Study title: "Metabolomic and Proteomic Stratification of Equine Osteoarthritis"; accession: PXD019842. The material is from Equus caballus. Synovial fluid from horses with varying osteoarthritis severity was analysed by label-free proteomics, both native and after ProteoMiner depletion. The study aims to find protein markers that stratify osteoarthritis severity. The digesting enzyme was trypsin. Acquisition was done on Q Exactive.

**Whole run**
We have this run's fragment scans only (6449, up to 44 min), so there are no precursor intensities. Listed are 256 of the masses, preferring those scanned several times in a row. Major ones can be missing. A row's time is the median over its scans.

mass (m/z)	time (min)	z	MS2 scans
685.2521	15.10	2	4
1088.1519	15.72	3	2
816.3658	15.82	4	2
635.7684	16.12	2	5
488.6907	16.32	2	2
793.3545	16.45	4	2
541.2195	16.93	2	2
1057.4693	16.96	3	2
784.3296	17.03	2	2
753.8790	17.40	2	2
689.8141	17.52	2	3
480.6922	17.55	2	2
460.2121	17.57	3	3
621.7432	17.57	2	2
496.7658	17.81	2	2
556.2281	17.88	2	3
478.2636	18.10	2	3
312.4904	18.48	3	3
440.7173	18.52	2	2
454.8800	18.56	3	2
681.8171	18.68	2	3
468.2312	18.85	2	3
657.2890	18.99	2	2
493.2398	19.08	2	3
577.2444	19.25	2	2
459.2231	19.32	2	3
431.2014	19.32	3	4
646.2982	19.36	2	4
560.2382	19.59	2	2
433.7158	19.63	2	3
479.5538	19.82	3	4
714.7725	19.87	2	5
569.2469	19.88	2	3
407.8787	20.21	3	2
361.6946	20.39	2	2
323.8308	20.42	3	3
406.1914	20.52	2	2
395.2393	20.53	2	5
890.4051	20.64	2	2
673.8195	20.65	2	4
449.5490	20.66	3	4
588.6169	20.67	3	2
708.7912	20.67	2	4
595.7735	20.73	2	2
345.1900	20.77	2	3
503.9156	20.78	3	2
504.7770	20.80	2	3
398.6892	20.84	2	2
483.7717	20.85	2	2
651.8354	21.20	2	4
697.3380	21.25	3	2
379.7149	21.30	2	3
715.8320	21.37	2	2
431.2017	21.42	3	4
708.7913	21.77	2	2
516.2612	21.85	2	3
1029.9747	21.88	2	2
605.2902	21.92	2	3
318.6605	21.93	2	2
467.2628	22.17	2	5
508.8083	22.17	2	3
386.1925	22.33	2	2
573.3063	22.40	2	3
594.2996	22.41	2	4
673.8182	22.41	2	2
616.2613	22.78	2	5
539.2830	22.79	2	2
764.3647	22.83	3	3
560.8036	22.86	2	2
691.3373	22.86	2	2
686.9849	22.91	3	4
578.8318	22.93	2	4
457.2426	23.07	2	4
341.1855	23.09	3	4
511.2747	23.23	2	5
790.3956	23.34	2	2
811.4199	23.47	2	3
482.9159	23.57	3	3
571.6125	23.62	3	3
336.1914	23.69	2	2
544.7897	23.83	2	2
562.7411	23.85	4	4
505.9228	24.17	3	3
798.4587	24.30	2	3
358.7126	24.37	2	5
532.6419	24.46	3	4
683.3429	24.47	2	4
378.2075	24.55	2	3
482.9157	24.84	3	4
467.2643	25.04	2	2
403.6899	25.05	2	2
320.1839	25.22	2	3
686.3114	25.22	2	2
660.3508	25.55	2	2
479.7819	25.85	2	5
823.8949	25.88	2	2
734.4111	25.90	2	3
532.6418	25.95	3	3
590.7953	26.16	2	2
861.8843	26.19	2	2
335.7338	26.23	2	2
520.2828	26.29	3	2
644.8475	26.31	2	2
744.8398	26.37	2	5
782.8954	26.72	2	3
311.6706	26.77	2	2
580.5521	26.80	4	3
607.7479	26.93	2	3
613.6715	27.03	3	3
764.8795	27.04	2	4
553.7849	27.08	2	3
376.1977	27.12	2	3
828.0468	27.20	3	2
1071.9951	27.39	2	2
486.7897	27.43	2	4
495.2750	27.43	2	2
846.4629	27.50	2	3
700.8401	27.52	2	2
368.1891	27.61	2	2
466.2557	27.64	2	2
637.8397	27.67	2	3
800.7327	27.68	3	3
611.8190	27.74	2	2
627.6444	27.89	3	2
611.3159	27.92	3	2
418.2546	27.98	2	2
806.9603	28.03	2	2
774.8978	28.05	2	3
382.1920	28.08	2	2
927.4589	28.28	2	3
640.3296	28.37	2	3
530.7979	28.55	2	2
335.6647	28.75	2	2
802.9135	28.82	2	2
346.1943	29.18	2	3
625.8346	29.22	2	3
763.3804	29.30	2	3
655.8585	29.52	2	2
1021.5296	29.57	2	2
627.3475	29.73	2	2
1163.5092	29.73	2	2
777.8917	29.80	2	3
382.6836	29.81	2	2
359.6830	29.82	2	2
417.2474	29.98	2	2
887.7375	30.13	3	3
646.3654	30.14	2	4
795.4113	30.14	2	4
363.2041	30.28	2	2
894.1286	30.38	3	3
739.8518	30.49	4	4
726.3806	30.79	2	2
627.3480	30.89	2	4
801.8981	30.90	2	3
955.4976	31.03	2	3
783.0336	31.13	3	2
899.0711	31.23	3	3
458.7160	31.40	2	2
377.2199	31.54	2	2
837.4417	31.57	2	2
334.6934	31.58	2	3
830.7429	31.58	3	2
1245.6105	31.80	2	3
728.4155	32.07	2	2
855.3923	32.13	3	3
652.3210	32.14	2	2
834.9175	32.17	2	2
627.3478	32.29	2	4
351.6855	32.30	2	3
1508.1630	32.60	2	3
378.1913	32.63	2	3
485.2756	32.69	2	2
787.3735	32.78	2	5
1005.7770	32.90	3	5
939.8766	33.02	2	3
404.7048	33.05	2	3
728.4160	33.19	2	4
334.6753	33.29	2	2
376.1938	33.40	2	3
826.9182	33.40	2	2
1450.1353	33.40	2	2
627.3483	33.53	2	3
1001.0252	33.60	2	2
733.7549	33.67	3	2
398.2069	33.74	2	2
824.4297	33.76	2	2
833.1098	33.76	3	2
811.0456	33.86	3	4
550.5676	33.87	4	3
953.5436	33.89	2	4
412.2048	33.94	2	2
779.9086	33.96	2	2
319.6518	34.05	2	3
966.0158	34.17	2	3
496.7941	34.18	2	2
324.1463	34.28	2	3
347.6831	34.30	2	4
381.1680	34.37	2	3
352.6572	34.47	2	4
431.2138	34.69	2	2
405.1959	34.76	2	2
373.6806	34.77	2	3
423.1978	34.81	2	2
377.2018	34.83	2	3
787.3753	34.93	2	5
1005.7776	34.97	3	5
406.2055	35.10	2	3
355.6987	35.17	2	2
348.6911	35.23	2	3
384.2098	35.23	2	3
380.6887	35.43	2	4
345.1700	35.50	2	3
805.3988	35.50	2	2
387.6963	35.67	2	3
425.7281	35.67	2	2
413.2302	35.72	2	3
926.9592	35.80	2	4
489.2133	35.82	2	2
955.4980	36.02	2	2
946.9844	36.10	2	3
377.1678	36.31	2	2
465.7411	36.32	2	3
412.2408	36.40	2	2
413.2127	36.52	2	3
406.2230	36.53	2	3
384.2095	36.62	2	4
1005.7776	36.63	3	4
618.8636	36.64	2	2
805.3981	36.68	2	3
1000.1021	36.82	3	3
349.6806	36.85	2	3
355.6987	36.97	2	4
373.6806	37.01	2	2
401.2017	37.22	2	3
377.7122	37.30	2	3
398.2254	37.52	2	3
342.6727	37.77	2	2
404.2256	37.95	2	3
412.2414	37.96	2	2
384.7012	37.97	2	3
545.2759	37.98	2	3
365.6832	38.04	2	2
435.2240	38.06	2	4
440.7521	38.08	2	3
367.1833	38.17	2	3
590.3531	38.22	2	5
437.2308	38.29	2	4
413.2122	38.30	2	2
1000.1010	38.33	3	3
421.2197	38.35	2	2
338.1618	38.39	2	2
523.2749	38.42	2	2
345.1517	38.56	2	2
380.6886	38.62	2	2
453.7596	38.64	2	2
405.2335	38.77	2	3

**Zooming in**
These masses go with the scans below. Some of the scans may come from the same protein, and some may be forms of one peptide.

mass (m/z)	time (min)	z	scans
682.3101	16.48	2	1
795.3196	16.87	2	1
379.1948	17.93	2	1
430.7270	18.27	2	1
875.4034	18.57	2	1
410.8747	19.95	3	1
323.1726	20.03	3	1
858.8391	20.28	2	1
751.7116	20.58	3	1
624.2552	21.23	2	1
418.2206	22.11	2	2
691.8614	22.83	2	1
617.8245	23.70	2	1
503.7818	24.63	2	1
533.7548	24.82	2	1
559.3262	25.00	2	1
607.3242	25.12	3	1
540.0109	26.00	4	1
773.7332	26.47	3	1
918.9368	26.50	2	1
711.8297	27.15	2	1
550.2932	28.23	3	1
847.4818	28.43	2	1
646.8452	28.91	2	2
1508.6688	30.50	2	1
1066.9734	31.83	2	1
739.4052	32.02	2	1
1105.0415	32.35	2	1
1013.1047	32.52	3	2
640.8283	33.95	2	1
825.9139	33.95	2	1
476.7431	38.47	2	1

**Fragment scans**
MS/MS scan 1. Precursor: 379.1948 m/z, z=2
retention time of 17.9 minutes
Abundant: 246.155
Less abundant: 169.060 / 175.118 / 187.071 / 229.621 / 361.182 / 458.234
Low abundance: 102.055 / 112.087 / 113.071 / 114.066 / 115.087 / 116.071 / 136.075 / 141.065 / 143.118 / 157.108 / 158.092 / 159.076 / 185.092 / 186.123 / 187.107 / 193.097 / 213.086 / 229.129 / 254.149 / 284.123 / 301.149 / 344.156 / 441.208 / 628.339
Candidate peptides:
  EGIPDAR: high, 99%
Identified fragments: 102.055: a1; 112.087: immonium R-NH3; 157.108: y1-H2O; 158.092: y1-NH3; 159.076: a2; 169.060: b2-H2O; 175.118: y1; 185.092: PD-CO internal; 187.071: b2; 213.086: PD internal; 229.129: y2-NH3; 229.621: y4²⁺; 246.155: y2; 284.123: PDA internal; 344.156: y3-NH3; 361.182: y3; 441.208: y4-NH3; 458.234: y4; 628.339: y6

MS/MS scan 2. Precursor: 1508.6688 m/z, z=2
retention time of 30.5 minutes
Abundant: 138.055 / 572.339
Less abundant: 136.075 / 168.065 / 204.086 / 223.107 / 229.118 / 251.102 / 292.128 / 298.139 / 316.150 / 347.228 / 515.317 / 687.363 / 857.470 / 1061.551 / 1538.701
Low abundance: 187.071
Candidate peptides:
  LDSYQYGEEVMYSC[Carbamidomethyl]TEGFGIDGPASIK: fairly high, 90%
Identified fragments: 136.075: immonium Y; 187.071: GE internal; 223.107: SY-CO internal; 229.118: b2; 251.102: SY internal; 292.128: YQ internal; 298.139: b3-H2O; 316.150: b3; 347.228: y3; 515.317: y5; 572.339: y6; 687.363: y7; 857.470: y9; 1061.551: y11; 1538.701: y15

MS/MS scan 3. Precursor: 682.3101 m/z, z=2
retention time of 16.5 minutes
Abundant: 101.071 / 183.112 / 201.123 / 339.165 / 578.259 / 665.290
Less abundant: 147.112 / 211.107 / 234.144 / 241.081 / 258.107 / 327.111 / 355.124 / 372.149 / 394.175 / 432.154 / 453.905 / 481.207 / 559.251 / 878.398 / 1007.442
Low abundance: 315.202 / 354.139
Candidate peptides:
  EVQENVSPSC[Carbamidomethyl]SK: high, 99%
Identified fragments: 101.071: immonium Q; 147.112: y1; 201.123: a2; 211.107: b2-H2O; 234.144: y2; 258.107: QE internal; 339.165: b3-H2O; 354.139: QEN-H2O internal; 372.149: QEN internal; 394.175: y3; 432.154: SPSC[Carbamidomethyl] internal; 481.207: y4; 559.251: y10-H2O²⁺; 578.259: y5; 665.290: y6; 878.398: y8; 1007.442: y9

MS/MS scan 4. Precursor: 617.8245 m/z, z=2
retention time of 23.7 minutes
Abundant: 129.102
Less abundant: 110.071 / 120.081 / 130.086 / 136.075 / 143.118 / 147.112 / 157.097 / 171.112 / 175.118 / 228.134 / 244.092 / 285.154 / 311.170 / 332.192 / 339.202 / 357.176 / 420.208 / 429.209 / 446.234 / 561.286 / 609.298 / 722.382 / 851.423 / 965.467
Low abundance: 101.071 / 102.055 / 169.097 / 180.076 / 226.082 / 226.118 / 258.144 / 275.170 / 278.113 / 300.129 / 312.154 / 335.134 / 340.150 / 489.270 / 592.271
Candidate peptides:
  VGLNELYNGQK: high, 99%
Identified fragments: 101.071: immonium Q; 102.055: immonium E; 129.102: a2; 130.086: y1-NH3; 136.075: immonium Y; 143.118: GL-CO internal; 147.112: y1; 157.097: b2; 171.112: GL internal; 226.082: NE-H2O internal; 228.134: LN internal; 244.092: NE internal; 258.144: y2-NH3; 275.170: y2; 278.113: YN internal; 285.154: GLN internal; 300.129: NGQ internal; 332.192: y3; 335.134: YNG internal; 357.176: LNE internal; 429.209: y4-NH3; 446.234: y4; 592.271: y5-NH3; 609.298: y5; 722.382: y6; 851.423: y7; 965.467: y8

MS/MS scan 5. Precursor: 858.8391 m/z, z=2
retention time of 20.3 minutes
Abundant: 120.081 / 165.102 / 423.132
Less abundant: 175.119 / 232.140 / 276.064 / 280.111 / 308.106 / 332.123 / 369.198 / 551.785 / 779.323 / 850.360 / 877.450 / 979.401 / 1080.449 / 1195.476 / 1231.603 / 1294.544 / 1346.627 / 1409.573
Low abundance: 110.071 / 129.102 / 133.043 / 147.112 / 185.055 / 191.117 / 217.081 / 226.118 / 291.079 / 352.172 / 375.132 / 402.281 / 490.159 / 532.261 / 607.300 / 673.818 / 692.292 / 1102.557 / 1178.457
Candidate peptides:
  FC[Carbamidomethyl]DVDTEASC[Carbamidomethyl]YHGR: high, 99%
Identified fragments: 110.071: immonium H; 120.081: immonium F; 133.043: immonium C(cam); 175.119: y1; 217.081: DT internal; 232.140: y2; 276.064: C[Carbamidomethyl]D internal; 280.111: a2; 308.106: b2; 352.172: y3-NH3; 369.198: y3; 375.132: C[Carbamidomethyl]DV internal; 423.132: b3; 490.159: C[Carbamidomethyl]DVD internal; 532.261: y4; 692.292: y5; 779.323: y6; 850.360: y7; 979.401: y8; 1080.449: y9; 1178.457: y10-NH3; 1195.476: y10; 1294.544: y11; 1409.573: y12

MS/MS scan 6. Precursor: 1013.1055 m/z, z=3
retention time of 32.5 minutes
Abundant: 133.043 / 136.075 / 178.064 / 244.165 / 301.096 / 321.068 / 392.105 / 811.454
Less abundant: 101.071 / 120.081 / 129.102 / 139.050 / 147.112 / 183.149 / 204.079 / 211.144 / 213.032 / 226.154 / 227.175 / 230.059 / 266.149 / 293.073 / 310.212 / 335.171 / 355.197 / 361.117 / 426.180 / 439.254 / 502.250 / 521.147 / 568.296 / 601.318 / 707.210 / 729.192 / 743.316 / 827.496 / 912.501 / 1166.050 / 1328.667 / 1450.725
Candidate peptides:
  C[Carbamidomethyl]C[Carbamidomethyl]AEADPPAC[Carbamidomethyl]YATVFDQFTPLVEEPK plus a sodium ion in place of a proton (+21.982 Da), site not determined: low, 40%
Identified fragments: 101.071: immonium Q; 120.081: immonium F; 129.102: y1-H2O; 133.043: a1; 136.075: immonium Y; 147.112: y1; 183.149: PL-CO internal; 211.144: PL internal; 226.154: y2-H2O; 244.165: y2; 266.149: PPA internal; 293.073: a2; 310.212: PLV internal; 321.068: b2; 355.197: y3-H2O; 361.117: C[Carbamidomethyl]AE internal; 392.105: b3; 426.180: PPAC[Carbamidomethyl] internal; 439.254: PLVE internal; 502.250: y4; 521.147: b4; 568.296: PLVEE internal; 601.318: y5; 729.192: b6; 811.454: y7; 912.501: y8

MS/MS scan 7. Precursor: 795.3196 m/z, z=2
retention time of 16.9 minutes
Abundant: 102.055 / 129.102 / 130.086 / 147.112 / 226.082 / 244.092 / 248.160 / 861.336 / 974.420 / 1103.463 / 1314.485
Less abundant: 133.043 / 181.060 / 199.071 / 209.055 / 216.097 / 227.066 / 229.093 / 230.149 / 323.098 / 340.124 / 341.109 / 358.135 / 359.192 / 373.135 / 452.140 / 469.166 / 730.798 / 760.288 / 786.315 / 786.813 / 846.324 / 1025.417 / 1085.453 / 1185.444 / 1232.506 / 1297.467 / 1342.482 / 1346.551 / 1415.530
Candidate peptides: no reliable match

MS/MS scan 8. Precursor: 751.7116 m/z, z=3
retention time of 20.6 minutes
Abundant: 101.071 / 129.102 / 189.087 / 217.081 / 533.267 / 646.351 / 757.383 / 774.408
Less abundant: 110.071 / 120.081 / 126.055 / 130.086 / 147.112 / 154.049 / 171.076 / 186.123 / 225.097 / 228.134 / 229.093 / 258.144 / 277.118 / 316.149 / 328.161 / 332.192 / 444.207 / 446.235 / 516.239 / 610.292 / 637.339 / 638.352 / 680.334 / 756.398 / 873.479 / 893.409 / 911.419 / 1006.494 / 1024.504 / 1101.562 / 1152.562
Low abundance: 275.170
Candidate peptides:
  SEVQVHSGSLQNNVQLSNGQK: high, 99%
Identified fragments: 101.071: immonium Q; 110.071: immonium H; 129.102: y1-H2O; 130.086: y1-NH3; 147.112: y1; 189.087: a2; 217.081: b2; 225.097: HS internal; 228.134: VQ internal; 229.093: NN internal; 258.144: y2-NH3; 275.170: y2; 316.149: b3; 328.161: NNV internal; 332.192: y3; 444.207: b4; 446.235: y4; 516.239: y5-NH3; 533.267: y5; 646.351: y6; 680.334: b6; 756.398: y7-H2O; 757.383: y7-NH3; 774.408: y7; 873.479: y8; 893.409: b9-H2O; 911.419: b9; 1006.494: b10-H2O; 1024.504: b10; 1101.562: y10; 1152.562: b11

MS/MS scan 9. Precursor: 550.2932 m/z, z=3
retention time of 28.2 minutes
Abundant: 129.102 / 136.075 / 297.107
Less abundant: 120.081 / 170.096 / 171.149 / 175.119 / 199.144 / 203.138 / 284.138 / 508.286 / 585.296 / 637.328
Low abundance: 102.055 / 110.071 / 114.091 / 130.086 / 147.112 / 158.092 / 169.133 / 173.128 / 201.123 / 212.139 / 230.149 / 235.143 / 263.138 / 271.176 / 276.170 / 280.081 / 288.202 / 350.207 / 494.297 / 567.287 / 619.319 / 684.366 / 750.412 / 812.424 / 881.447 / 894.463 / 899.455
Candidate peptides:
  EARLDVAGSLEGYLR: high, 99%
Identified fragments: 102.055: a1; 136.075: immonium Y; 158.092: y1-NH3; 173.128: SL-CO internal; 175.119: y1; 201.123: SL internal; 271.176: y2-NH3; 288.202: y2; 508.286: y4; 567.287: b5-H2O; 585.296: b5; 619.319: y5-H2O; 637.328: y5; 684.366: b6; 750.412: y6; 812.424: b8; 881.447: b9-H2O; 894.463: y8; 899.455: b9

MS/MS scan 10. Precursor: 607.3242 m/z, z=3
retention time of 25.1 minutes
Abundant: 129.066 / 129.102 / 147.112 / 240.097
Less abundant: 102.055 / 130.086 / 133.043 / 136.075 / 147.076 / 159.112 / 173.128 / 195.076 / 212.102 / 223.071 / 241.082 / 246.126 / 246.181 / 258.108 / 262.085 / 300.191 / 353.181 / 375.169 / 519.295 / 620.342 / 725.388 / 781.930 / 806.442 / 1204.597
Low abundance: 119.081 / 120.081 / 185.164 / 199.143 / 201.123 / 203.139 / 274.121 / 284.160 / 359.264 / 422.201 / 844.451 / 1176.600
Candidate peptides:
  EQLSLRESASVTC[Carbamidomethyl]LVK: high, 99%
Identified fragments: 102.055: a1; 129.102: y1-H2O; 130.086: y1-NH3; 133.043: immonium C(cam); 147.112: y1; 173.128: LS-CO internal; 201.123: LS internal; 240.097: b2-H2O; 241.082: b2-NH3; 246.126: C[Carbamidomethyl]L-CO internal; 246.181: y2; 258.108: b2; 262.085: TC[Carbamidomethyl] internal; 274.121: C[Carbamidomethyl]L internal; 353.181: b3-H2O; 359.264: y3; 375.169: TC[Carbamidomethyl]L internal; 519.295: y4; 620.342: y5; 725.388: y13²⁺; 781.930: y14²⁺; 806.442: y7

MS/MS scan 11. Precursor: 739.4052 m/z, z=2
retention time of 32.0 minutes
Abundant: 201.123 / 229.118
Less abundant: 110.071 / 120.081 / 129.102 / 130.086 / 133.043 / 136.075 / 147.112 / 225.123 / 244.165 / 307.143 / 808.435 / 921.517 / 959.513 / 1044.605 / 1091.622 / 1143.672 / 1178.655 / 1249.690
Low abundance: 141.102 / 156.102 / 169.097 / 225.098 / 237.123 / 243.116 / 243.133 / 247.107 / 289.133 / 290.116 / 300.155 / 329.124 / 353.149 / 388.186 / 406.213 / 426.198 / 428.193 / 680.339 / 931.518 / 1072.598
Candidate peptides: not identified

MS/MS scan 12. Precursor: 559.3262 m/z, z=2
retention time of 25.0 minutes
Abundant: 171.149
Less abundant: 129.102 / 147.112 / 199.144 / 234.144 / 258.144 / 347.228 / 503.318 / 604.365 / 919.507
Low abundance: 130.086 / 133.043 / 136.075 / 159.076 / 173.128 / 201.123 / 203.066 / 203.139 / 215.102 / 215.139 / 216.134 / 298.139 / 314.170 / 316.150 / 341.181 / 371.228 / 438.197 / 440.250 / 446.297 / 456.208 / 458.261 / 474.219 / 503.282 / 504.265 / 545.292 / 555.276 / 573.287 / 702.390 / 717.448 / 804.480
Candidate peptides:
  VVDSLTGVLSK: high, 99%
Identified fragments: 129.102: y1-H2O; 130.086: y1-NH3; 147.112: y1; 159.076: TG internal; 171.149: a2; 173.128: SL-CO internal; 199.144: b2; 201.123: SL internal; 203.066: DS internal; 215.102: VD internal; 215.139: LT internal; 216.134: y2-H2O; 234.144: y2; 258.144: TGV internal; 298.139: DSL-H2O internal; 314.170: b3; 316.150: DSL internal; 347.228: y3; 371.228: LTGV internal; 446.297: y4; 503.318: y5; 604.365: y6; 717.448: y7; 804.480: y8; 919.507: y9

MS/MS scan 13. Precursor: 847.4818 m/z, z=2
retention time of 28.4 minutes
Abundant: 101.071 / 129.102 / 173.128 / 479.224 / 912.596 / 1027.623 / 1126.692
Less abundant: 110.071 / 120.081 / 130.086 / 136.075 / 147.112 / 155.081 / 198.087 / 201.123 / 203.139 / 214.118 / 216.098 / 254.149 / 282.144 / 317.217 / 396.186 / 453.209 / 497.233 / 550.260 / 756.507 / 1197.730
Candidate peptides:
  [Gln->pyro-Glu]-QAVNTAVDGVIIRNLK: high, 99%
Identified fragments: 101.071: immonium Q; 129.102: y1-H2O; 130.086: y1-NH3; 147.112: y1; 155.081: a2; 198.087: NT-H2O internal; 214.118: VN internal; 216.098: NT internal; 254.149: a3; 282.144: b3; 396.186: b4; 479.224: b5-H2O; 497.233: b5; 550.260: b6-H2O; 756.507: y6; 912.596: y8; 1027.623: y9; 1126.692: y10; 1197.730: y11

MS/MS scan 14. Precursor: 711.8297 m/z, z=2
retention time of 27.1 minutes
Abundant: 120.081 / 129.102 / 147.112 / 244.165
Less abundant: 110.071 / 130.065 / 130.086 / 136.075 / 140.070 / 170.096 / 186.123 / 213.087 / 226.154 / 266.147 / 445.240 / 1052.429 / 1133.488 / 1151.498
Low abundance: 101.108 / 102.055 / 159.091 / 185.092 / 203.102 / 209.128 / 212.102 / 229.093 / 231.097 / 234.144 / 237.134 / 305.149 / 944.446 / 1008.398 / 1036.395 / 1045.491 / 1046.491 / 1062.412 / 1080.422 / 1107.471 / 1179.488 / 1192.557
Candidate peptides:
  ETFTYEWTVPK, carrying a sodium ion in place of a proton (+21.982 Da) at an undetermined site: fairly high, 90%
Identified fragments: 101.108: immonium K; 102.055: a1; 120.081: immonium F; 129.102: y1-H2O; 130.086: y1-NH3; 136.075: immonium Y; 147.112: y1; 159.091: immonium W; 203.102: a2; 213.087: b2-H2O; 226.154: y2-H2O; 231.097: b2; 244.165: y2; 944.446: y7; 1045.491: y8; 1046.491: y8 M+1; 1052.429: a8; 1062.412: b8-H2O; 1080.422: b8; 1151.498: a9; 1179.488: b9; 1192.557: y9

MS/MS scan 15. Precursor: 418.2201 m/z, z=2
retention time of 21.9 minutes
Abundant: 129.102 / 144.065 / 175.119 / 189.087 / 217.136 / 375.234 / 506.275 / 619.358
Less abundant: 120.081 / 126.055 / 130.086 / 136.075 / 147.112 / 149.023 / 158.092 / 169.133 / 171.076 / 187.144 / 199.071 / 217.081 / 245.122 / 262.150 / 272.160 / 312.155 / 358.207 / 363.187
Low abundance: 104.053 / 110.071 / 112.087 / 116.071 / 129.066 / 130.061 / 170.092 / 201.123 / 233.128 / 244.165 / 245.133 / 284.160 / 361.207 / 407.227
Candidate peptides:
  DTLMISR: fairly high, 90%
Identified fragments: 104.053: immonium M; 112.087: immonium R-NH3; 158.092: y1-NH3; 175.119: y1; 189.087: a2; 199.071: b2-H2O; 201.123: IS internal; 217.081: b2; 217.136: LM-CO internal; 245.122: y2-NH3; 245.133: LM internal; 262.150: y2; 312.155: b3-H2O; 358.207: y3-NH3; 375.234: y3; 506.275: y4; 619.358: y5

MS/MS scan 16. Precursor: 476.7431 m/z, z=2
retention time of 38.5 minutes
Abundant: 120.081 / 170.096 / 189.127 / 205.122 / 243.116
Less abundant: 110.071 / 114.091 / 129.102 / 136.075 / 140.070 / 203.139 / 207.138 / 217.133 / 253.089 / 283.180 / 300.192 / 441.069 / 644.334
Candidate peptides: no reliable match

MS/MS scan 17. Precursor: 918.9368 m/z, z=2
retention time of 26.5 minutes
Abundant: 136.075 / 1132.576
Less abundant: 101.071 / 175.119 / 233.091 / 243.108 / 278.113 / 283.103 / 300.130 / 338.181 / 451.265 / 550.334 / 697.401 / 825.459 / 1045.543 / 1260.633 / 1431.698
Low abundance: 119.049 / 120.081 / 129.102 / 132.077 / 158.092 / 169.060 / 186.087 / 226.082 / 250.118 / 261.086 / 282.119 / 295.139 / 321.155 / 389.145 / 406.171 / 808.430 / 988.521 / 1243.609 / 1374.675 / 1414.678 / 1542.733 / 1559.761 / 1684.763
Candidate peptides:
  YNQGNQSGYQFVLYR: high, 99%
Identified fragments: 101.071: immonium Q; 120.081: immonium F; 136.075: immonium Y; 158.092: y1-NH3; 175.119: y1; 186.087: QG internal; 243.108: NQ internal; 250.118: a2; 261.086: b2-NH3; 278.113: b2; 300.130: NQG internal; 321.155: y2-NH3; 338.181: y2; 389.145: b3-NH3; 406.171: b3; 451.265: y3; 550.334: y4; 697.401: y5; 808.430: y6-NH3; 825.459: y6; 988.521: y7; 1045.543: y8; 1132.576: y9; 1243.609: y10-NH3; 1260.633: y10; 1374.675: y11; 1414.678: y12-NH3; 1431.698: y12; 1542.733: y13-NH3; 1559.761: y13

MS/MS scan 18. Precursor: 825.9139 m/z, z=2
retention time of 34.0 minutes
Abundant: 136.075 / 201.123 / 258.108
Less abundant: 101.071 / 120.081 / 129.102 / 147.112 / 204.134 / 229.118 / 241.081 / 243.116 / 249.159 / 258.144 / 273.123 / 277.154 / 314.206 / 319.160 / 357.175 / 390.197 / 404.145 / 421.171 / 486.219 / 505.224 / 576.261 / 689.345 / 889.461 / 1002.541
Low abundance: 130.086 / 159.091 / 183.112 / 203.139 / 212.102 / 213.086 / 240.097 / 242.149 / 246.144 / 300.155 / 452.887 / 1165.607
Candidate peptides:
  DIQEYLSILADADGK: high, 99%
Identified fragments: 101.071: immonium Q; 129.102: y1-H2O; 130.086: y1-NH3; 136.075: immonium Y; 147.112: y1; 201.123: a2; 204.134: y2; 229.118: b2; 240.097: QE-H2O internal; 242.149: IQ internal; 249.159: YL-CO internal; 258.108: QE internal; 277.154: YL internal; 300.155: LAD internal; 314.206: LSI internal; 319.160: y3; 357.175: b3; 390.197: y4; 421.171: QEY internal; 486.219: b4; 505.224: y5; 576.261: y6; 689.345: y7; 889.461: y9; 1002.541: y10; 1165.607: y11

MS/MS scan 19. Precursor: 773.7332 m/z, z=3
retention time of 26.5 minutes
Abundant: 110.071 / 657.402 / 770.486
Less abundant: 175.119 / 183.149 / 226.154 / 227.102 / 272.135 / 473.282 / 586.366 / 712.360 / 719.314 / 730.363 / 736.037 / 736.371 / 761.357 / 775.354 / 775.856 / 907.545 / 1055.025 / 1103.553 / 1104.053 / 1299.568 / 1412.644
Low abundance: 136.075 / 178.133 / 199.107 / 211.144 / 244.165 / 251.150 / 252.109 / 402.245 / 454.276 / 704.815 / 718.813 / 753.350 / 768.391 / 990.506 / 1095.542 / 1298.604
Candidate peptides:
  LPESERLPC[Carbamidomethyl]SENHLALALNR: high, 99%
Identified fragments: 110.071: immonium H; 175.119: y1; 183.149: a2; 199.107: PE-CO internal; 211.144: b2; 227.102: PE internal; 251.150: HL internal; 252.109: NH internal; 272.135: y2-NH3; 402.245: y3; 454.276: y8²⁺; 473.282: y4; 586.366: y5; 657.402: y6; 712.360: b6; 736.037: y19³⁺; 736.371: y19³⁺ M+1; 770.486: y7; 775.354: b13²⁺; 775.856: b13²⁺ M+1; 907.545: y8; 990.506: y17²⁺; 1055.025: y18²⁺; 1103.553: y19²⁺; 1104.053: y19²⁺ M+1; 1298.604: b11; 1412.644: b12

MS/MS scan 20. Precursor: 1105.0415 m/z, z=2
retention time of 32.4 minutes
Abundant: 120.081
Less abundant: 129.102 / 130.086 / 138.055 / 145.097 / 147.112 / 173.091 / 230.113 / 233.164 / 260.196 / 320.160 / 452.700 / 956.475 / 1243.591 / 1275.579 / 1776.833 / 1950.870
Candidate peptides:
  TAFISDFAITADGQAFVGDIK with a sodium ion in place of a proton (+21.982 Da) (unlocalised): low, 40%
Identified fragments: 120.081: immonium F; 129.102: y1-H2O; 130.086: y1-NH3; 145.097: a2; 147.112: y1; 173.091: b2; 260.196: y2; 320.160: b3; 956.475: y9; 1243.591: y12; 1776.833: y17

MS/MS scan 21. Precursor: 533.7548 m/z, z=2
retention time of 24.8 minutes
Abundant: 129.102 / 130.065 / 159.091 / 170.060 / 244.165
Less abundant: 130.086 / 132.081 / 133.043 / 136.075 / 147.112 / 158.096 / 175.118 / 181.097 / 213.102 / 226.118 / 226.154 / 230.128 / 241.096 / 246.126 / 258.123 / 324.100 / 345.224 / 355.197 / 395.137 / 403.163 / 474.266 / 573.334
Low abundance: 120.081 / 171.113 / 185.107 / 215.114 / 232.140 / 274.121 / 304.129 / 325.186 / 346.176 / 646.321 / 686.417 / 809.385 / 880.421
Candidate peptides:
  WAYC[Carbamidomethyl]LEPK: high, 99%
Identified fragments: 129.102: y1-H2O; 130.086: y1-NH3; 133.043: immonium C(cam); 136.075: immonium Y; 147.112: y1; 159.091: immonium W; 226.154: y2-H2O; 230.128: a2; 244.165: y2; 258.123: b2; 355.197: y3-H2O; 395.137: AYC[Carbamidomethyl] internal; 403.163: C[Carbamidomethyl]LE internal; 646.321: y5; 809.385: y6; 880.421: y7
Likely also present: KAPQVSTPTLVEIGR (3+, m/z 532.64): 175.118: y1; 232.140: y2; 345.224: y3; 474.266: y4; 573.334: y5; 686.417: y6

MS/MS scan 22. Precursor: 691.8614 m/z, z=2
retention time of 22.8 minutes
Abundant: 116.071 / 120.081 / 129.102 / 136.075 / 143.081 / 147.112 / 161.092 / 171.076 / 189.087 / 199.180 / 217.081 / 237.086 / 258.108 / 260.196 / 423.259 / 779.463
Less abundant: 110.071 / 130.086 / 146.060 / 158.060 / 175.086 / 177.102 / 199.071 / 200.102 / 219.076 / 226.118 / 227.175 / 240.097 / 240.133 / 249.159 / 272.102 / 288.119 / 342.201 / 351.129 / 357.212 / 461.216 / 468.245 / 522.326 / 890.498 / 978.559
Candidate peptides:
  STSEAQGSLVYIK: high, 99%
Identified fragments: 129.102: y1-H2O; 130.086: y1-NH3; 136.075: immonium Y; 147.112: y1; 161.092: a2; 171.076: b2-H2O; 189.087: b2; 199.071: SE-H2O internal; 200.102: AQ internal; 217.081: SE internal; 258.108: b3-H2O; 260.196: y2; 288.119: SEA internal; 357.212: GSLV internal; 423.259: y3; 522.326: y4; 779.463: y7; 890.498: y8-NH3; 978.559: y9

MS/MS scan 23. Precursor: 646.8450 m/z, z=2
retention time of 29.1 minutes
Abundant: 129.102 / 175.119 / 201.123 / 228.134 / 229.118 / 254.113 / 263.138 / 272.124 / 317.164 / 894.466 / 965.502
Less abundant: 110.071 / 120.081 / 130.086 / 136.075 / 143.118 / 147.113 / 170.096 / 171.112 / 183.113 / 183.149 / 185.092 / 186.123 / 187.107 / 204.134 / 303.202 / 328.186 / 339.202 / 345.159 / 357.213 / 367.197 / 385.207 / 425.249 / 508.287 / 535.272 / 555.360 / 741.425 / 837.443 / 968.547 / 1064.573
Relative to scan 9, the neutral mass is about 356.18 Da lighter. Shared peaks include that scan's y1, y4 and y8. Moved by the same mass: scan 9's b5 to 229.118 (b2 here), b6 to 328.186 (b3 here).
Candidate peptides:
  LDVAGSLEGYLR: high, 99%
Identified fragments: 136.075: immonium Y; 175.119: y1; 201.123: a2; 228.134: VAG internal; 229.118: b2; 328.186: b3; 367.197: y6-NH3²⁺; 508.287: y4; 837.443: y7; 894.466: y8; 965.502: y9; 1064.573: y10

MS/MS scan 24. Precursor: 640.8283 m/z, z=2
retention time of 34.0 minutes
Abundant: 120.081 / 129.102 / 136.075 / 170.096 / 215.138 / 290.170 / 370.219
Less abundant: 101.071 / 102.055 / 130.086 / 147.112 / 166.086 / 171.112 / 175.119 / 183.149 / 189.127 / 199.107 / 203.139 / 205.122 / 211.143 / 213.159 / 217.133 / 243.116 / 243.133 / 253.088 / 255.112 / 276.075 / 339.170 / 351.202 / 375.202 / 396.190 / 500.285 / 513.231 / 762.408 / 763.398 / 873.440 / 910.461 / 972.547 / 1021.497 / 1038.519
Candidate peptides:
  LEQGVQLPLDF, carrying a sodium ion in place of a proton (+21.982 Da) at an undetermined site: low, 40%
Identified fragments: 101.071: immonium Q; 102.055: immonium E; 120.081: immonium F; 166.086: y1; 215.138: a2; 243.133: b2; 513.231: y4; 910.461: y8; 1021.497: y9-NH3; 1038.519: y9

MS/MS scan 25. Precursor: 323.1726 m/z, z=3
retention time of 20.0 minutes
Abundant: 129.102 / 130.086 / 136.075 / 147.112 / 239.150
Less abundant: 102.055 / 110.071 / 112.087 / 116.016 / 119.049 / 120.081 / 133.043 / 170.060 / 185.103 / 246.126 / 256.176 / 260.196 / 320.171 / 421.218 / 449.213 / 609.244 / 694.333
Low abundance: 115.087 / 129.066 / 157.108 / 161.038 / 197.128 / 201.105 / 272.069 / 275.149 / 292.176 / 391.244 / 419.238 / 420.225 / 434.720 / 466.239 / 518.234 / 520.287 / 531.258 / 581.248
Candidate peptides:
  VRYEC[Carbamidomethyl]IK: high, 99%
Identified fragments: 102.055: immonium E; 112.087: immonium R-NH3; 120.081: b2-NH3²⁺; 129.102: y1-H2O; 130.086: y1-NH3; 133.043: immonium C(cam); 136.075: immonium Y; 147.112: y1; 239.150: b2-NH3; 256.176: b2; 260.196: y2; 292.176: RY-CO internal; 320.171: RY internal; 391.244: a3; 419.238: b3; 420.225: y3; 434.720: y6²⁺; 449.213: RYE internal; 531.258: b4-NH3; 609.244: RYEC[Carbamidomethyl] internal

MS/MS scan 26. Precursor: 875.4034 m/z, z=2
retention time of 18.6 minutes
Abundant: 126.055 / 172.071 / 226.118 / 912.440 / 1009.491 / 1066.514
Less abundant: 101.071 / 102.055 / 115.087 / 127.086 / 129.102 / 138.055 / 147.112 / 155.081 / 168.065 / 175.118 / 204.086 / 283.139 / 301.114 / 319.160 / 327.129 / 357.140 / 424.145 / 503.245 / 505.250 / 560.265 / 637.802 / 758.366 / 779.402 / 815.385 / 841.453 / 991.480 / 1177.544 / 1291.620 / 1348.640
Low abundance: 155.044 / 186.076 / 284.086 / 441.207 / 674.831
Candidate peptides:
  NGETGPQGPPGPTGPSGDK: high, 99%
Identified fragments: 101.071: immonium Q; 102.055: immonium E; 127.086: GP-CO internal; 129.102: y1-H2O; 147.112: y1; 155.044: b2-NH3; 155.081: GP internal; 172.071: b2; 226.118: PQ internal; 283.139: GPQ internal; 284.086: b3-NH3; 301.114: b3; 319.160: y3; 357.140: PSGD internal; 503.245: y5; 505.250: y11²⁺; 560.265: y6; 637.802: y14-NH3²⁺; 674.831: y15²⁺; 758.366: y8; 815.385: y9; 912.440: y10; 991.480: y11-H2O; 1009.491: y11; 1066.514: y12; 1177.544: y13-NH3; 1291.620: y14; 1348.640: y15

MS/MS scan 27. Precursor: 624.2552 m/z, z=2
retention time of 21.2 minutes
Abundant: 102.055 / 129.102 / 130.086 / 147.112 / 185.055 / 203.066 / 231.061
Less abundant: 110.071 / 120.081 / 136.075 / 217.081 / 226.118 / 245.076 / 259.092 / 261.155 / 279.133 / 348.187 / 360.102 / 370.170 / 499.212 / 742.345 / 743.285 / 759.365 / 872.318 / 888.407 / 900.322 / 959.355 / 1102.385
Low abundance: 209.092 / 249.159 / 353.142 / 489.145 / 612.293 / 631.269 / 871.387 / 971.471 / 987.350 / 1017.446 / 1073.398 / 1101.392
Candidate peptides:
  DDEEFIESNK, carrying a sodium ion in place of a proton (+21.982 Da) at an undetermined site: fairly high, 90%
Identified fragments: 102.055: immonium E; 120.081: immonium F; 129.102: y1-H2O; 130.086: y1-NH3; 147.112: y1; 203.066: a2; 217.081: DE-CO internal; 231.061: b2; 245.076: DE internal; 259.092: EE internal; 261.155: y2; 348.187: y3; 360.102: b3; 489.145: b4; 499.212: y4; 612.293: y5; 759.365: y6; 871.387: y7-NH3; 888.407: y7; 900.322: b7; 959.355: a8; 987.350: b8; 1017.446: y8; 1073.398: a9; 1101.392: b9

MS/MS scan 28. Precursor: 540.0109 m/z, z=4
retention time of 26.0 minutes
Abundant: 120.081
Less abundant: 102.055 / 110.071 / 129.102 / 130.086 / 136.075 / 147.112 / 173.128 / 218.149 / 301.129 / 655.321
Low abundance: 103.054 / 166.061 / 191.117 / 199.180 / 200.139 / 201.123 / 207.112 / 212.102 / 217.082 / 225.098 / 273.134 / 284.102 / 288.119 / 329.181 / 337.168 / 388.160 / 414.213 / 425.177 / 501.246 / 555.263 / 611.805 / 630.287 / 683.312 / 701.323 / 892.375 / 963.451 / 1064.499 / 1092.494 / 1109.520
Candidate peptides:
  LYHSEAFSINFRDTEEAK: high, 99%
Identified fragments: 102.055: immonium E; 110.071: immonium H; 120.081: immonium F; 129.102: y1-H2O; 130.086: y1-NH3; 136.075: immonium Y; 147.112: y1; 200.139: y2-H2O; 201.123: y2-NH3; 217.082: SE internal; 218.149: y2; 225.098: HS internal; 273.134: YH-CO internal; 288.119: SEA internal; 301.129: YH internal; 329.181: y3-H2O; 388.160: YHS internal; 414.213: b3; 425.177: HSEA internal; 501.246: b4; 555.263: y9²⁺; 611.805: y10²⁺; 630.287: b5; 683.312: b6-H2O; 701.323: b6; 1092.494: y9-NH3; 1109.520: y9

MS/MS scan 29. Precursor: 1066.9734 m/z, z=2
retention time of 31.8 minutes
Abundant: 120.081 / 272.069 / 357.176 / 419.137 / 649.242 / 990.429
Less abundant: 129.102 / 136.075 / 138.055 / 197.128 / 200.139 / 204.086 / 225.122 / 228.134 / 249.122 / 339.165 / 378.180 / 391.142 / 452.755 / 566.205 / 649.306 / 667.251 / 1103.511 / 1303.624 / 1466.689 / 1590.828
Candidate peptides:
  C[Carbamidomethyl]Q[Ammonia-loss]FFTYSLLPEDC[Carbamidomethyl]RGEK: medium, 75%
Identified fragments: 120.081: immonium F; 129.102: y1-H2O; 136.075: immonium Y; 249.122: FT internal; 272.069: b2; 391.142: a3; 419.137: b3; 566.205: b4; 649.242: b5-H2O; 649.306: y5; 667.251: b5; 990.429: y8; 1103.511: y9; 1303.624: y11; 1466.689: y12

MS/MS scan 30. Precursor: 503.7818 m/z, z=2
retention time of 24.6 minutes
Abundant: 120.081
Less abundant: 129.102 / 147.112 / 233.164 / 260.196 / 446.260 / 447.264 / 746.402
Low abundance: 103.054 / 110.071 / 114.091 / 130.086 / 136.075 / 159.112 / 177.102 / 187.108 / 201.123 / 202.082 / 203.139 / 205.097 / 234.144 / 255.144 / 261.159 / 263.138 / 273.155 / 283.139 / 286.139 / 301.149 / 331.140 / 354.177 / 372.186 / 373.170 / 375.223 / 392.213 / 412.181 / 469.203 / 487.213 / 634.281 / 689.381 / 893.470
Candidate peptides:
  IFGGSVADIK: high, 99%
Identified fragments: 120.081: immonium F; 129.102: y1-H2O; 130.086: y1-NH3; 147.112: y1; 159.112: SV-CO internal; 177.102: FG-CO internal; 187.108: SV internal; 202.082: GGS internal; 205.097: FG internal; 233.164: a2; 260.196: y2; 261.159: b2; 286.139: VAD internal; 301.149: GGSV internal; 373.170: SVAD internal; 375.223: y3; 446.260: y4; 689.381: y7; 746.402: y8; 893.470: y9

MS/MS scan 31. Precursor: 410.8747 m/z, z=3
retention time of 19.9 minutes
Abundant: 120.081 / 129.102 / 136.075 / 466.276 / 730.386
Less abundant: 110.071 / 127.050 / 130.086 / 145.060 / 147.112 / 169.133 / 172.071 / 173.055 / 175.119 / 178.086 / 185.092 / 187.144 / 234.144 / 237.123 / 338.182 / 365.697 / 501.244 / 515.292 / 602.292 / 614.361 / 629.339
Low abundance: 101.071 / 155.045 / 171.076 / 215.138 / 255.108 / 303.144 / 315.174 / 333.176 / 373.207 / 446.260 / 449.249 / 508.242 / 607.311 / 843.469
Candidate peptides:
  DGNTLTYYRK: high, 99%
Identified fragments: 129.102: y1-H2O; 130.086: y1-NH3; 136.075: immonium Y; 145.060: a2; 147.112: y1; 155.045: b2-H2O; 172.071: GN internal; 173.055: b2; 187.144: TL-CO internal; 215.138: TL internal; 315.174: y4²⁺; 365.697: y5²⁺; 449.249: y3-NH3; 466.276: y3; 629.339: y4; 730.386: y5; 843.469: y6

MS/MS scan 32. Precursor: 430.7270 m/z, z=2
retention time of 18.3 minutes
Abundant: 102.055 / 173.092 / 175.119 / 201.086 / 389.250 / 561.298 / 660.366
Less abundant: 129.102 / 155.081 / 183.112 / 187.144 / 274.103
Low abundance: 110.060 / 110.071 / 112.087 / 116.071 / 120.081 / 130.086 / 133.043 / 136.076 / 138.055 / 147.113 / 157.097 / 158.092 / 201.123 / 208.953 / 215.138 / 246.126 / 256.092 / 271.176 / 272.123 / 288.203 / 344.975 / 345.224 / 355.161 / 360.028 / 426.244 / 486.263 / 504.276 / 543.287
Candidate peptides:
  AEVGDTIR: high, 99%
Identified fragments: 102.055: immonium E; 112.087: immonium R-NH3; 129.102: VG-CO internal; 157.097: VG internal; 158.092: y1-NH3; 173.092: a2; 175.119: y1; 187.144: TI-CO internal; 201.086: b2; 215.138: TI internal; 256.092: GDT-H2O internal; 271.176: y2-NH3; 272.123: VGD internal; 274.103: GDT internal; 288.203: y2; 389.250: y3; 486.263: y4-H2O; 504.276: y4; 543.287: y5-H2O; 561.298: y5; 660.366: y6

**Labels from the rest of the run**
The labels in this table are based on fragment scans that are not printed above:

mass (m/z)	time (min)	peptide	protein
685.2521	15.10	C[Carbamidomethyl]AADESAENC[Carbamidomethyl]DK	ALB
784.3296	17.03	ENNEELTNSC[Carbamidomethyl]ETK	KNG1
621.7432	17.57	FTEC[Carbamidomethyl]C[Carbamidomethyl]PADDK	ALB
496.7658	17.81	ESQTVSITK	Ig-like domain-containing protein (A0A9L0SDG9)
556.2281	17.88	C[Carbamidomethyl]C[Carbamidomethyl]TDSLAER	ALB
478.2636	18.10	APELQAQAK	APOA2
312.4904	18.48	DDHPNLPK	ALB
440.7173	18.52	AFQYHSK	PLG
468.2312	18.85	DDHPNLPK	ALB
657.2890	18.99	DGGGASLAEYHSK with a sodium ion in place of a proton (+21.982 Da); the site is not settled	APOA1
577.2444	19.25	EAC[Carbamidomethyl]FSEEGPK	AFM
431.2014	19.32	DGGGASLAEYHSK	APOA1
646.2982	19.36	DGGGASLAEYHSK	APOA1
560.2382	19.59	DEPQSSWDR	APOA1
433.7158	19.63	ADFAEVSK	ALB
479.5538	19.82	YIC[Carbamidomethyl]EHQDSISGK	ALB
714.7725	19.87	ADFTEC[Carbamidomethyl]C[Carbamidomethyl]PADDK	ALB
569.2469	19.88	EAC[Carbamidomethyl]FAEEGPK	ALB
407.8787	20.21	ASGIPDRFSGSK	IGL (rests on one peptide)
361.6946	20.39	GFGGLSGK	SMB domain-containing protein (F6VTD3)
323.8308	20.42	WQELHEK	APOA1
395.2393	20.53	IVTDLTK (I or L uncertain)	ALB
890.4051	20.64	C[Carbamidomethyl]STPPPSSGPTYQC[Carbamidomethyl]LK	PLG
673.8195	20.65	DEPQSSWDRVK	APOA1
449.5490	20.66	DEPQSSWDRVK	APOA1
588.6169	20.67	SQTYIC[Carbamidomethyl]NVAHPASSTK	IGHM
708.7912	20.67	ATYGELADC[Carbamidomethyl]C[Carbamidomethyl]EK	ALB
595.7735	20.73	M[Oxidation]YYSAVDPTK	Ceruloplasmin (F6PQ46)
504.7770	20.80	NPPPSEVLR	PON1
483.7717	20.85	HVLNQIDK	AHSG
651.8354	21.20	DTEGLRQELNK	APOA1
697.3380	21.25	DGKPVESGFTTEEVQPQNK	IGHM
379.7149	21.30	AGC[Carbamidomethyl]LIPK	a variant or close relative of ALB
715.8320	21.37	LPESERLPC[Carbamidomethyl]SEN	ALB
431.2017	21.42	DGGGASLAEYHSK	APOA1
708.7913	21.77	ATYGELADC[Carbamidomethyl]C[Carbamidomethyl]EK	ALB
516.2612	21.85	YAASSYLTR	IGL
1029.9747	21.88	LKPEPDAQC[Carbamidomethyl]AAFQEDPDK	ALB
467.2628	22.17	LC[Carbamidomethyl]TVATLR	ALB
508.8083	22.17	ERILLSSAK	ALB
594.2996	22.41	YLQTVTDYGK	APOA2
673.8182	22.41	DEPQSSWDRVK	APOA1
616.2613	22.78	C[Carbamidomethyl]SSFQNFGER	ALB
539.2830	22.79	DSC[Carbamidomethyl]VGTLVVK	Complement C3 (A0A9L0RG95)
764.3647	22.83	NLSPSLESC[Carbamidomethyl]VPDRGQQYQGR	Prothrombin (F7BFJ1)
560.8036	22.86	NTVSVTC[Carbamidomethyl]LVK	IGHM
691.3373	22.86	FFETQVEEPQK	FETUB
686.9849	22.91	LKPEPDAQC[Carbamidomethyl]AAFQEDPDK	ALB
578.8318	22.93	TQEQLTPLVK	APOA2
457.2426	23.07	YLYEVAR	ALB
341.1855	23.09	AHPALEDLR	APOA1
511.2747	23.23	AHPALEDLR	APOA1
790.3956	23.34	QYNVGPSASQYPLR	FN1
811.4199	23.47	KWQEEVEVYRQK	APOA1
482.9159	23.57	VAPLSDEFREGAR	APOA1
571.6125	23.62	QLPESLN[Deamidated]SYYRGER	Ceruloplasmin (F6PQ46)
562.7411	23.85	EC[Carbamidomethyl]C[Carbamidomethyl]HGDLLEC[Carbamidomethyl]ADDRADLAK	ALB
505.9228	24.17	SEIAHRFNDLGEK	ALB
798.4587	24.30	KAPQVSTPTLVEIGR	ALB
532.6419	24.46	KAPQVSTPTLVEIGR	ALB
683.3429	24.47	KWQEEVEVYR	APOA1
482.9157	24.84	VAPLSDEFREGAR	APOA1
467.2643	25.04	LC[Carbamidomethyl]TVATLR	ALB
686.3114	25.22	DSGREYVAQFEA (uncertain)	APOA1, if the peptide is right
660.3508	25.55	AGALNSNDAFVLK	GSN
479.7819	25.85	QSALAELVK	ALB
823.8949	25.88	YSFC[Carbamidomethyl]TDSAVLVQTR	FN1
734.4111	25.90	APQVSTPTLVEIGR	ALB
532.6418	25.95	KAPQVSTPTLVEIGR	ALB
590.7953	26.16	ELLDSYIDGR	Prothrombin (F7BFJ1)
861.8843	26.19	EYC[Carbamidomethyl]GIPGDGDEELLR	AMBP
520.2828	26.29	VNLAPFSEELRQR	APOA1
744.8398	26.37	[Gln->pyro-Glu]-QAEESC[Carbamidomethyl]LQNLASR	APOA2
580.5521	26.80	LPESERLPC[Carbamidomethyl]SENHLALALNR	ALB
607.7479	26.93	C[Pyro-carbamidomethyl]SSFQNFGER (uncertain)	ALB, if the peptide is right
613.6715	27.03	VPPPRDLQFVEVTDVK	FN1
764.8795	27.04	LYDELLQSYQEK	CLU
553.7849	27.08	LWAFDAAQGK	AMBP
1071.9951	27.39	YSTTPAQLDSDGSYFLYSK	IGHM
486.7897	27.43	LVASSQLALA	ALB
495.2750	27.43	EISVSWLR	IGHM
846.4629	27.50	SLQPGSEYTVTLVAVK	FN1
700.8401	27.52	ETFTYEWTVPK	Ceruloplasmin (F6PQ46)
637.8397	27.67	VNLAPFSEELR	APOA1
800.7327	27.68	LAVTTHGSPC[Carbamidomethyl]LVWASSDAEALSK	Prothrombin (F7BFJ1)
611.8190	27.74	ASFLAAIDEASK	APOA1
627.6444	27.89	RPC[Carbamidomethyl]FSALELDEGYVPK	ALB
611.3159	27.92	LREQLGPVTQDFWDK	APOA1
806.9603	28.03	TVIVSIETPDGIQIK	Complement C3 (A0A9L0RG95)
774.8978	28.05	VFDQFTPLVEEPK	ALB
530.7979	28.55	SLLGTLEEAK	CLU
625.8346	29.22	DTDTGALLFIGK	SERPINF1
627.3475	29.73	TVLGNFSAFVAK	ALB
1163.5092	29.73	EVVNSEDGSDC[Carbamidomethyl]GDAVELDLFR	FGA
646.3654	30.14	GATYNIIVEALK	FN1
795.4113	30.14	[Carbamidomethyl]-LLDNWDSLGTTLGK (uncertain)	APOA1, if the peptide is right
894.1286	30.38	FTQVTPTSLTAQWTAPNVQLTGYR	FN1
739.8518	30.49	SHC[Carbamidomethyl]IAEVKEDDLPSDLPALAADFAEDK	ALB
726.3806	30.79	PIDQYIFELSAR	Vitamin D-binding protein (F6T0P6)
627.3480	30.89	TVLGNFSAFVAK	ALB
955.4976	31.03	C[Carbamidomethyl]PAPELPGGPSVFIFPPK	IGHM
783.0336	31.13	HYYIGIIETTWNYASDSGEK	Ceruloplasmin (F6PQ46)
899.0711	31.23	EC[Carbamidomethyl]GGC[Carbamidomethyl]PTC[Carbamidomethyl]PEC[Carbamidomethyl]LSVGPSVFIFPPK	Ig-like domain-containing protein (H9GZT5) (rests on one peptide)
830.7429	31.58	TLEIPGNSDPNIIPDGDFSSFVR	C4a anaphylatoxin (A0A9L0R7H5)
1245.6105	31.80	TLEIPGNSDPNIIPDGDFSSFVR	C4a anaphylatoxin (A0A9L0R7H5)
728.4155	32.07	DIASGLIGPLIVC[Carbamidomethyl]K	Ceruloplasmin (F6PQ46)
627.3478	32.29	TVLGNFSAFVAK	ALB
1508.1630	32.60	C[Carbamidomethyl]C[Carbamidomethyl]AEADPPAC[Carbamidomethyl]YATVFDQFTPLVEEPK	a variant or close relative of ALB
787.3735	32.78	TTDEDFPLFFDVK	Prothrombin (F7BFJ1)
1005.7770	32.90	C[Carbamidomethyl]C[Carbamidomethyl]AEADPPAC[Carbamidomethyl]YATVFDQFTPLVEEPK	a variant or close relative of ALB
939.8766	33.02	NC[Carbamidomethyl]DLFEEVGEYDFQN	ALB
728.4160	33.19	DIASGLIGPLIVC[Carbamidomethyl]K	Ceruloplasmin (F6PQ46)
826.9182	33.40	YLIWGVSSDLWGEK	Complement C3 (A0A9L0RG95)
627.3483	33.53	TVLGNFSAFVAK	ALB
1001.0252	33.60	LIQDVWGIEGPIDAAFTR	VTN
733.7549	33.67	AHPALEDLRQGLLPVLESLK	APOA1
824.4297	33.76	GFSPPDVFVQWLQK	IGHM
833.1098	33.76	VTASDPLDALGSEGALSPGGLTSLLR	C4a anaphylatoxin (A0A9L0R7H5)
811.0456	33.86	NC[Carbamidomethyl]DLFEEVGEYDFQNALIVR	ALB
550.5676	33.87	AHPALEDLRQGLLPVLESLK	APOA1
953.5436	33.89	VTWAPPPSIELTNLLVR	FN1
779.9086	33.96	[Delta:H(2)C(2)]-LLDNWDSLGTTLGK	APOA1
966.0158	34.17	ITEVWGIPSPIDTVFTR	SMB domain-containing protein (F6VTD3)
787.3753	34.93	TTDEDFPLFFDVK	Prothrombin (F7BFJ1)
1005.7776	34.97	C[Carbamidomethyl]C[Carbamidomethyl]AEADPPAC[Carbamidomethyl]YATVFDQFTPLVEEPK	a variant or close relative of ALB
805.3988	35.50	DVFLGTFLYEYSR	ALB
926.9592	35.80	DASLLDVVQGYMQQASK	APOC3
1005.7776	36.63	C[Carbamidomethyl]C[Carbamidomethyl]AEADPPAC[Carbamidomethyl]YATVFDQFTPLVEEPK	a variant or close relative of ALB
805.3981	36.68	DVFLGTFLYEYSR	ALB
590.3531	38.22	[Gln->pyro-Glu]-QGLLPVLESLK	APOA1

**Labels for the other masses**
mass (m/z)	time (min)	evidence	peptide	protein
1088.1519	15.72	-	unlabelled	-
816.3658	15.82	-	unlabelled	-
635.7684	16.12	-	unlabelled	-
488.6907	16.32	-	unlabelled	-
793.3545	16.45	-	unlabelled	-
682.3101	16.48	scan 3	EVQENVSPSC[Carbamidomethyl]SK	APOB
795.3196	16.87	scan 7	unlabelled	-
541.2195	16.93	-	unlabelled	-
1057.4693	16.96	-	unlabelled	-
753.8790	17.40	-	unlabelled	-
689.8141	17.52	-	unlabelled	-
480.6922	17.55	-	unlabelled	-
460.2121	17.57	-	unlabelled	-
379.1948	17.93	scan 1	EGIPDAR	Complement C3 (A0A9L0RG95)
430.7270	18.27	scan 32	AEVGDTIR	Ceruloplasmin (F6PQ46)
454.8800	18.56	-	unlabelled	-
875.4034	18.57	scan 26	NGETGPQGPPGPTGPSGDK	COL3A1
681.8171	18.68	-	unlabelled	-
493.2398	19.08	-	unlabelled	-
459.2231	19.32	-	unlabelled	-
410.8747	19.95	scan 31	DGNTLTYYRK	C9
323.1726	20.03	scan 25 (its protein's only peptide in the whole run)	VRYEC[Carbamidomethyl]IK	CFH (rests on one peptide)
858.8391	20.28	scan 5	FC[Carbamidomethyl]DVDTEASC[Carbamidomethyl]YHGR	F12
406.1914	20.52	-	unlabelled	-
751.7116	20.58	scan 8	SEVQVHSGSLQNNVQLSNGQK	APOB
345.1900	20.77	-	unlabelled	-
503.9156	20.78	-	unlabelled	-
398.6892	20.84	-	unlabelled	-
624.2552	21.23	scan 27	DDEEFIESNK plus a sodium ion in place of a proton (+21.982 Da), site not determined	Ceruloplasmin (F6PQ46)
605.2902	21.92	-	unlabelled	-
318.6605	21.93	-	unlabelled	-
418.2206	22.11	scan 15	DTLMISR	-
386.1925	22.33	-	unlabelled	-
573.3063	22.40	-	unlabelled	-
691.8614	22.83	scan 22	STSEAQGSLVYIK	Pregnancy zone protein (F6REX3)
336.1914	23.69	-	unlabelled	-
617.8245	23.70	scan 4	VGLNELYNGQK	POSTN
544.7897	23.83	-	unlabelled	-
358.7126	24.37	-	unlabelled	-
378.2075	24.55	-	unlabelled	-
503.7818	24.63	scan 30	IFGGSVADIK	C1S
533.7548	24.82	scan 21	WAYC[Carbamidomethyl]LEPK	F12
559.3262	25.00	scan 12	VVDSLTGVLSK	BPIFA2
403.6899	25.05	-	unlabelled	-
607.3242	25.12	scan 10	EQLSLRESASVTC[Carbamidomethyl]LVK	IGHM
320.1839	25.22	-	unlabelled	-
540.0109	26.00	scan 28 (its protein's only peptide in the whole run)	LYHSEAFSINFRDTEEAK	Alpha-1-antiproteinase 2 (P38029) (rests on one peptide)
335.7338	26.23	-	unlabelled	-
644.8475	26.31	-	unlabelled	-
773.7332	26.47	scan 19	LPESERLPC[Carbamidomethyl]SENHLALALNR	ALB
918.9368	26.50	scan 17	YNQGNQSGYQFVLYR	KNG1
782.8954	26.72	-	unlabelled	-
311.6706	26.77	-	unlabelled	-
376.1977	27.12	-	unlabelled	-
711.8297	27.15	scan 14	ETFTYEWTVPK, carrying a sodium ion in place of a proton (+21.982 Da) at an undetermined site	Ceruloplasmin (F6PQ46)
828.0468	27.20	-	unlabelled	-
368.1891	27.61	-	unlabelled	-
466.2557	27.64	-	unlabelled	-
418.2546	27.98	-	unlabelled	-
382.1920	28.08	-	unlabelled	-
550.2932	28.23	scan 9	EARLDVAGSLEGYLR	APOB
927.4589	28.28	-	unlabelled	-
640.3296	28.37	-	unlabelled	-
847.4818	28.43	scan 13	[Gln->pyro-Glu]-QAVNTAVDGVIIRNLK	ITIH1
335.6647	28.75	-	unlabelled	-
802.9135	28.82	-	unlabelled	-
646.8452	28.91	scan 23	LDVAGSLEGYLR	APOB
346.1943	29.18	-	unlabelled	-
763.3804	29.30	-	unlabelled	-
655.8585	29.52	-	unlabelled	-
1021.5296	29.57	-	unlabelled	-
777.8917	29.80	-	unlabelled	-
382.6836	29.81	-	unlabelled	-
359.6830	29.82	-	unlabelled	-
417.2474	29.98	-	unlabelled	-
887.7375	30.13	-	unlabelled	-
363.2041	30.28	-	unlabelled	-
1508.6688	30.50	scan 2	LDSYQYGEEVMYSC[Carbamidomethyl]TEGFGIDGPASIK	CFH
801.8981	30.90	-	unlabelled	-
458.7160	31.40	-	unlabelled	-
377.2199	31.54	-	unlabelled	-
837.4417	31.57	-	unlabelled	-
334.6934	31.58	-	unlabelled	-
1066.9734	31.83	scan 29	C[Carbamidomethyl]Q[Ammonia-loss]FFTYSLLPEDC[Carbamidomethyl]RGEK (uncertain)	KLKB1, if the peptide is right
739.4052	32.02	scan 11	unlabelled	-
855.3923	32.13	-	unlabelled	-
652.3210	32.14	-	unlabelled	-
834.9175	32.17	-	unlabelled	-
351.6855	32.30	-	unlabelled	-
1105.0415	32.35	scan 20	TAFISDFAITADGQAFVGDIK with a sodium ion in place of a proton (+21.982 Da); the site is not settled (only a guess)	ITIH1, if the peptide is right
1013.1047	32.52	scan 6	C[Carbamidomethyl]C[Carbamidomethyl]AEADPPAC[Carbamidomethyl]YATVFDQFTPLVEEPK with a sodium ion in place of a proton (+21.982 Da) (unlocalised) (only a guess)	a variant or close relative of ALB, if the peptide is right
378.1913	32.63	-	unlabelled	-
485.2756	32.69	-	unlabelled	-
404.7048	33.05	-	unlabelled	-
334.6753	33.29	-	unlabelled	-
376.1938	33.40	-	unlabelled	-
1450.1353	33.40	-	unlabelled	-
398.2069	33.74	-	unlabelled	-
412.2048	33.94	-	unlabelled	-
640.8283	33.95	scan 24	LEQGVQLPLDF and a sodium ion in place of a proton (+21.982 Da), position not fixed by the fragments (only a guess)	BPIFA2, if the peptide is right
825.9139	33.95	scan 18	DIQEYLSILADADGK	APOB
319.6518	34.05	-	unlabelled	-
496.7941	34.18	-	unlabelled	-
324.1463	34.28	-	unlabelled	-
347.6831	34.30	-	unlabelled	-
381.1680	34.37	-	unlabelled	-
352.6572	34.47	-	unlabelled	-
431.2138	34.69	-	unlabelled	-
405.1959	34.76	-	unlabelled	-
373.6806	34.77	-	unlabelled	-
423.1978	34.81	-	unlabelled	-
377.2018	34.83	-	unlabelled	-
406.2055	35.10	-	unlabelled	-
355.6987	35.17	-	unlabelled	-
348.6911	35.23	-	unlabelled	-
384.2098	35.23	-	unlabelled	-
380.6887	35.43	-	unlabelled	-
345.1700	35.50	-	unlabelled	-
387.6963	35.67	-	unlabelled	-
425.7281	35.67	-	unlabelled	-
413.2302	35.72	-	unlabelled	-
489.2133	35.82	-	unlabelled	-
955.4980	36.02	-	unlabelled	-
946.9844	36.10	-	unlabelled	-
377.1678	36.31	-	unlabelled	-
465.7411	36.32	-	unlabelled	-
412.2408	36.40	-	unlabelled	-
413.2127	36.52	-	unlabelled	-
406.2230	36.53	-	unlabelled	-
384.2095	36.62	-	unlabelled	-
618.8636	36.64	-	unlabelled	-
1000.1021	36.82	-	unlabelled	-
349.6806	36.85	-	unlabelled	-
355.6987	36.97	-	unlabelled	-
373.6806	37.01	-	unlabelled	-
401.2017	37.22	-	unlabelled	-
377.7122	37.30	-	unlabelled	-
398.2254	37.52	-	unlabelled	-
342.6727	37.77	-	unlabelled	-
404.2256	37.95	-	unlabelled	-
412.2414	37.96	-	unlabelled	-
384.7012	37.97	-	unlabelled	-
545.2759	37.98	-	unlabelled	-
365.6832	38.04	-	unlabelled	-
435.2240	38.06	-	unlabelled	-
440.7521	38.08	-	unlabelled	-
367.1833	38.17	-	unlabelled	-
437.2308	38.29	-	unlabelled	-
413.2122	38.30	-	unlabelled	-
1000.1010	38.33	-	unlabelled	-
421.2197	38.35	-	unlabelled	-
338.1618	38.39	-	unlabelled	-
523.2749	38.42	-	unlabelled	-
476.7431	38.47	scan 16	unlabelled	-
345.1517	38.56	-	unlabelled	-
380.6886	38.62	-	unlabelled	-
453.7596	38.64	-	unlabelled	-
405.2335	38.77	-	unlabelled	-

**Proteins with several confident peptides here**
- Scans 3, 8, 9, 18 and 23: 5 peptides of Apolipoprotein B (APOB, A0A3Q2HRX3). These scans cover residues 25-36, 3627-3662 and 4445-4459 of its 4562 residues.
- Scans 5 and 21: 2 peptides of Coagulation factor XII (F12, F7DGR1). These scans cover residues 85-92 and 208-221 of its 615 residues.
- Scans 14, 27 and 32: 3 peptides of Ceruloplasmin (CP, F6PQ46). These scans cover residues 454-461, 512-522 and 946-955 of its 1066 residues.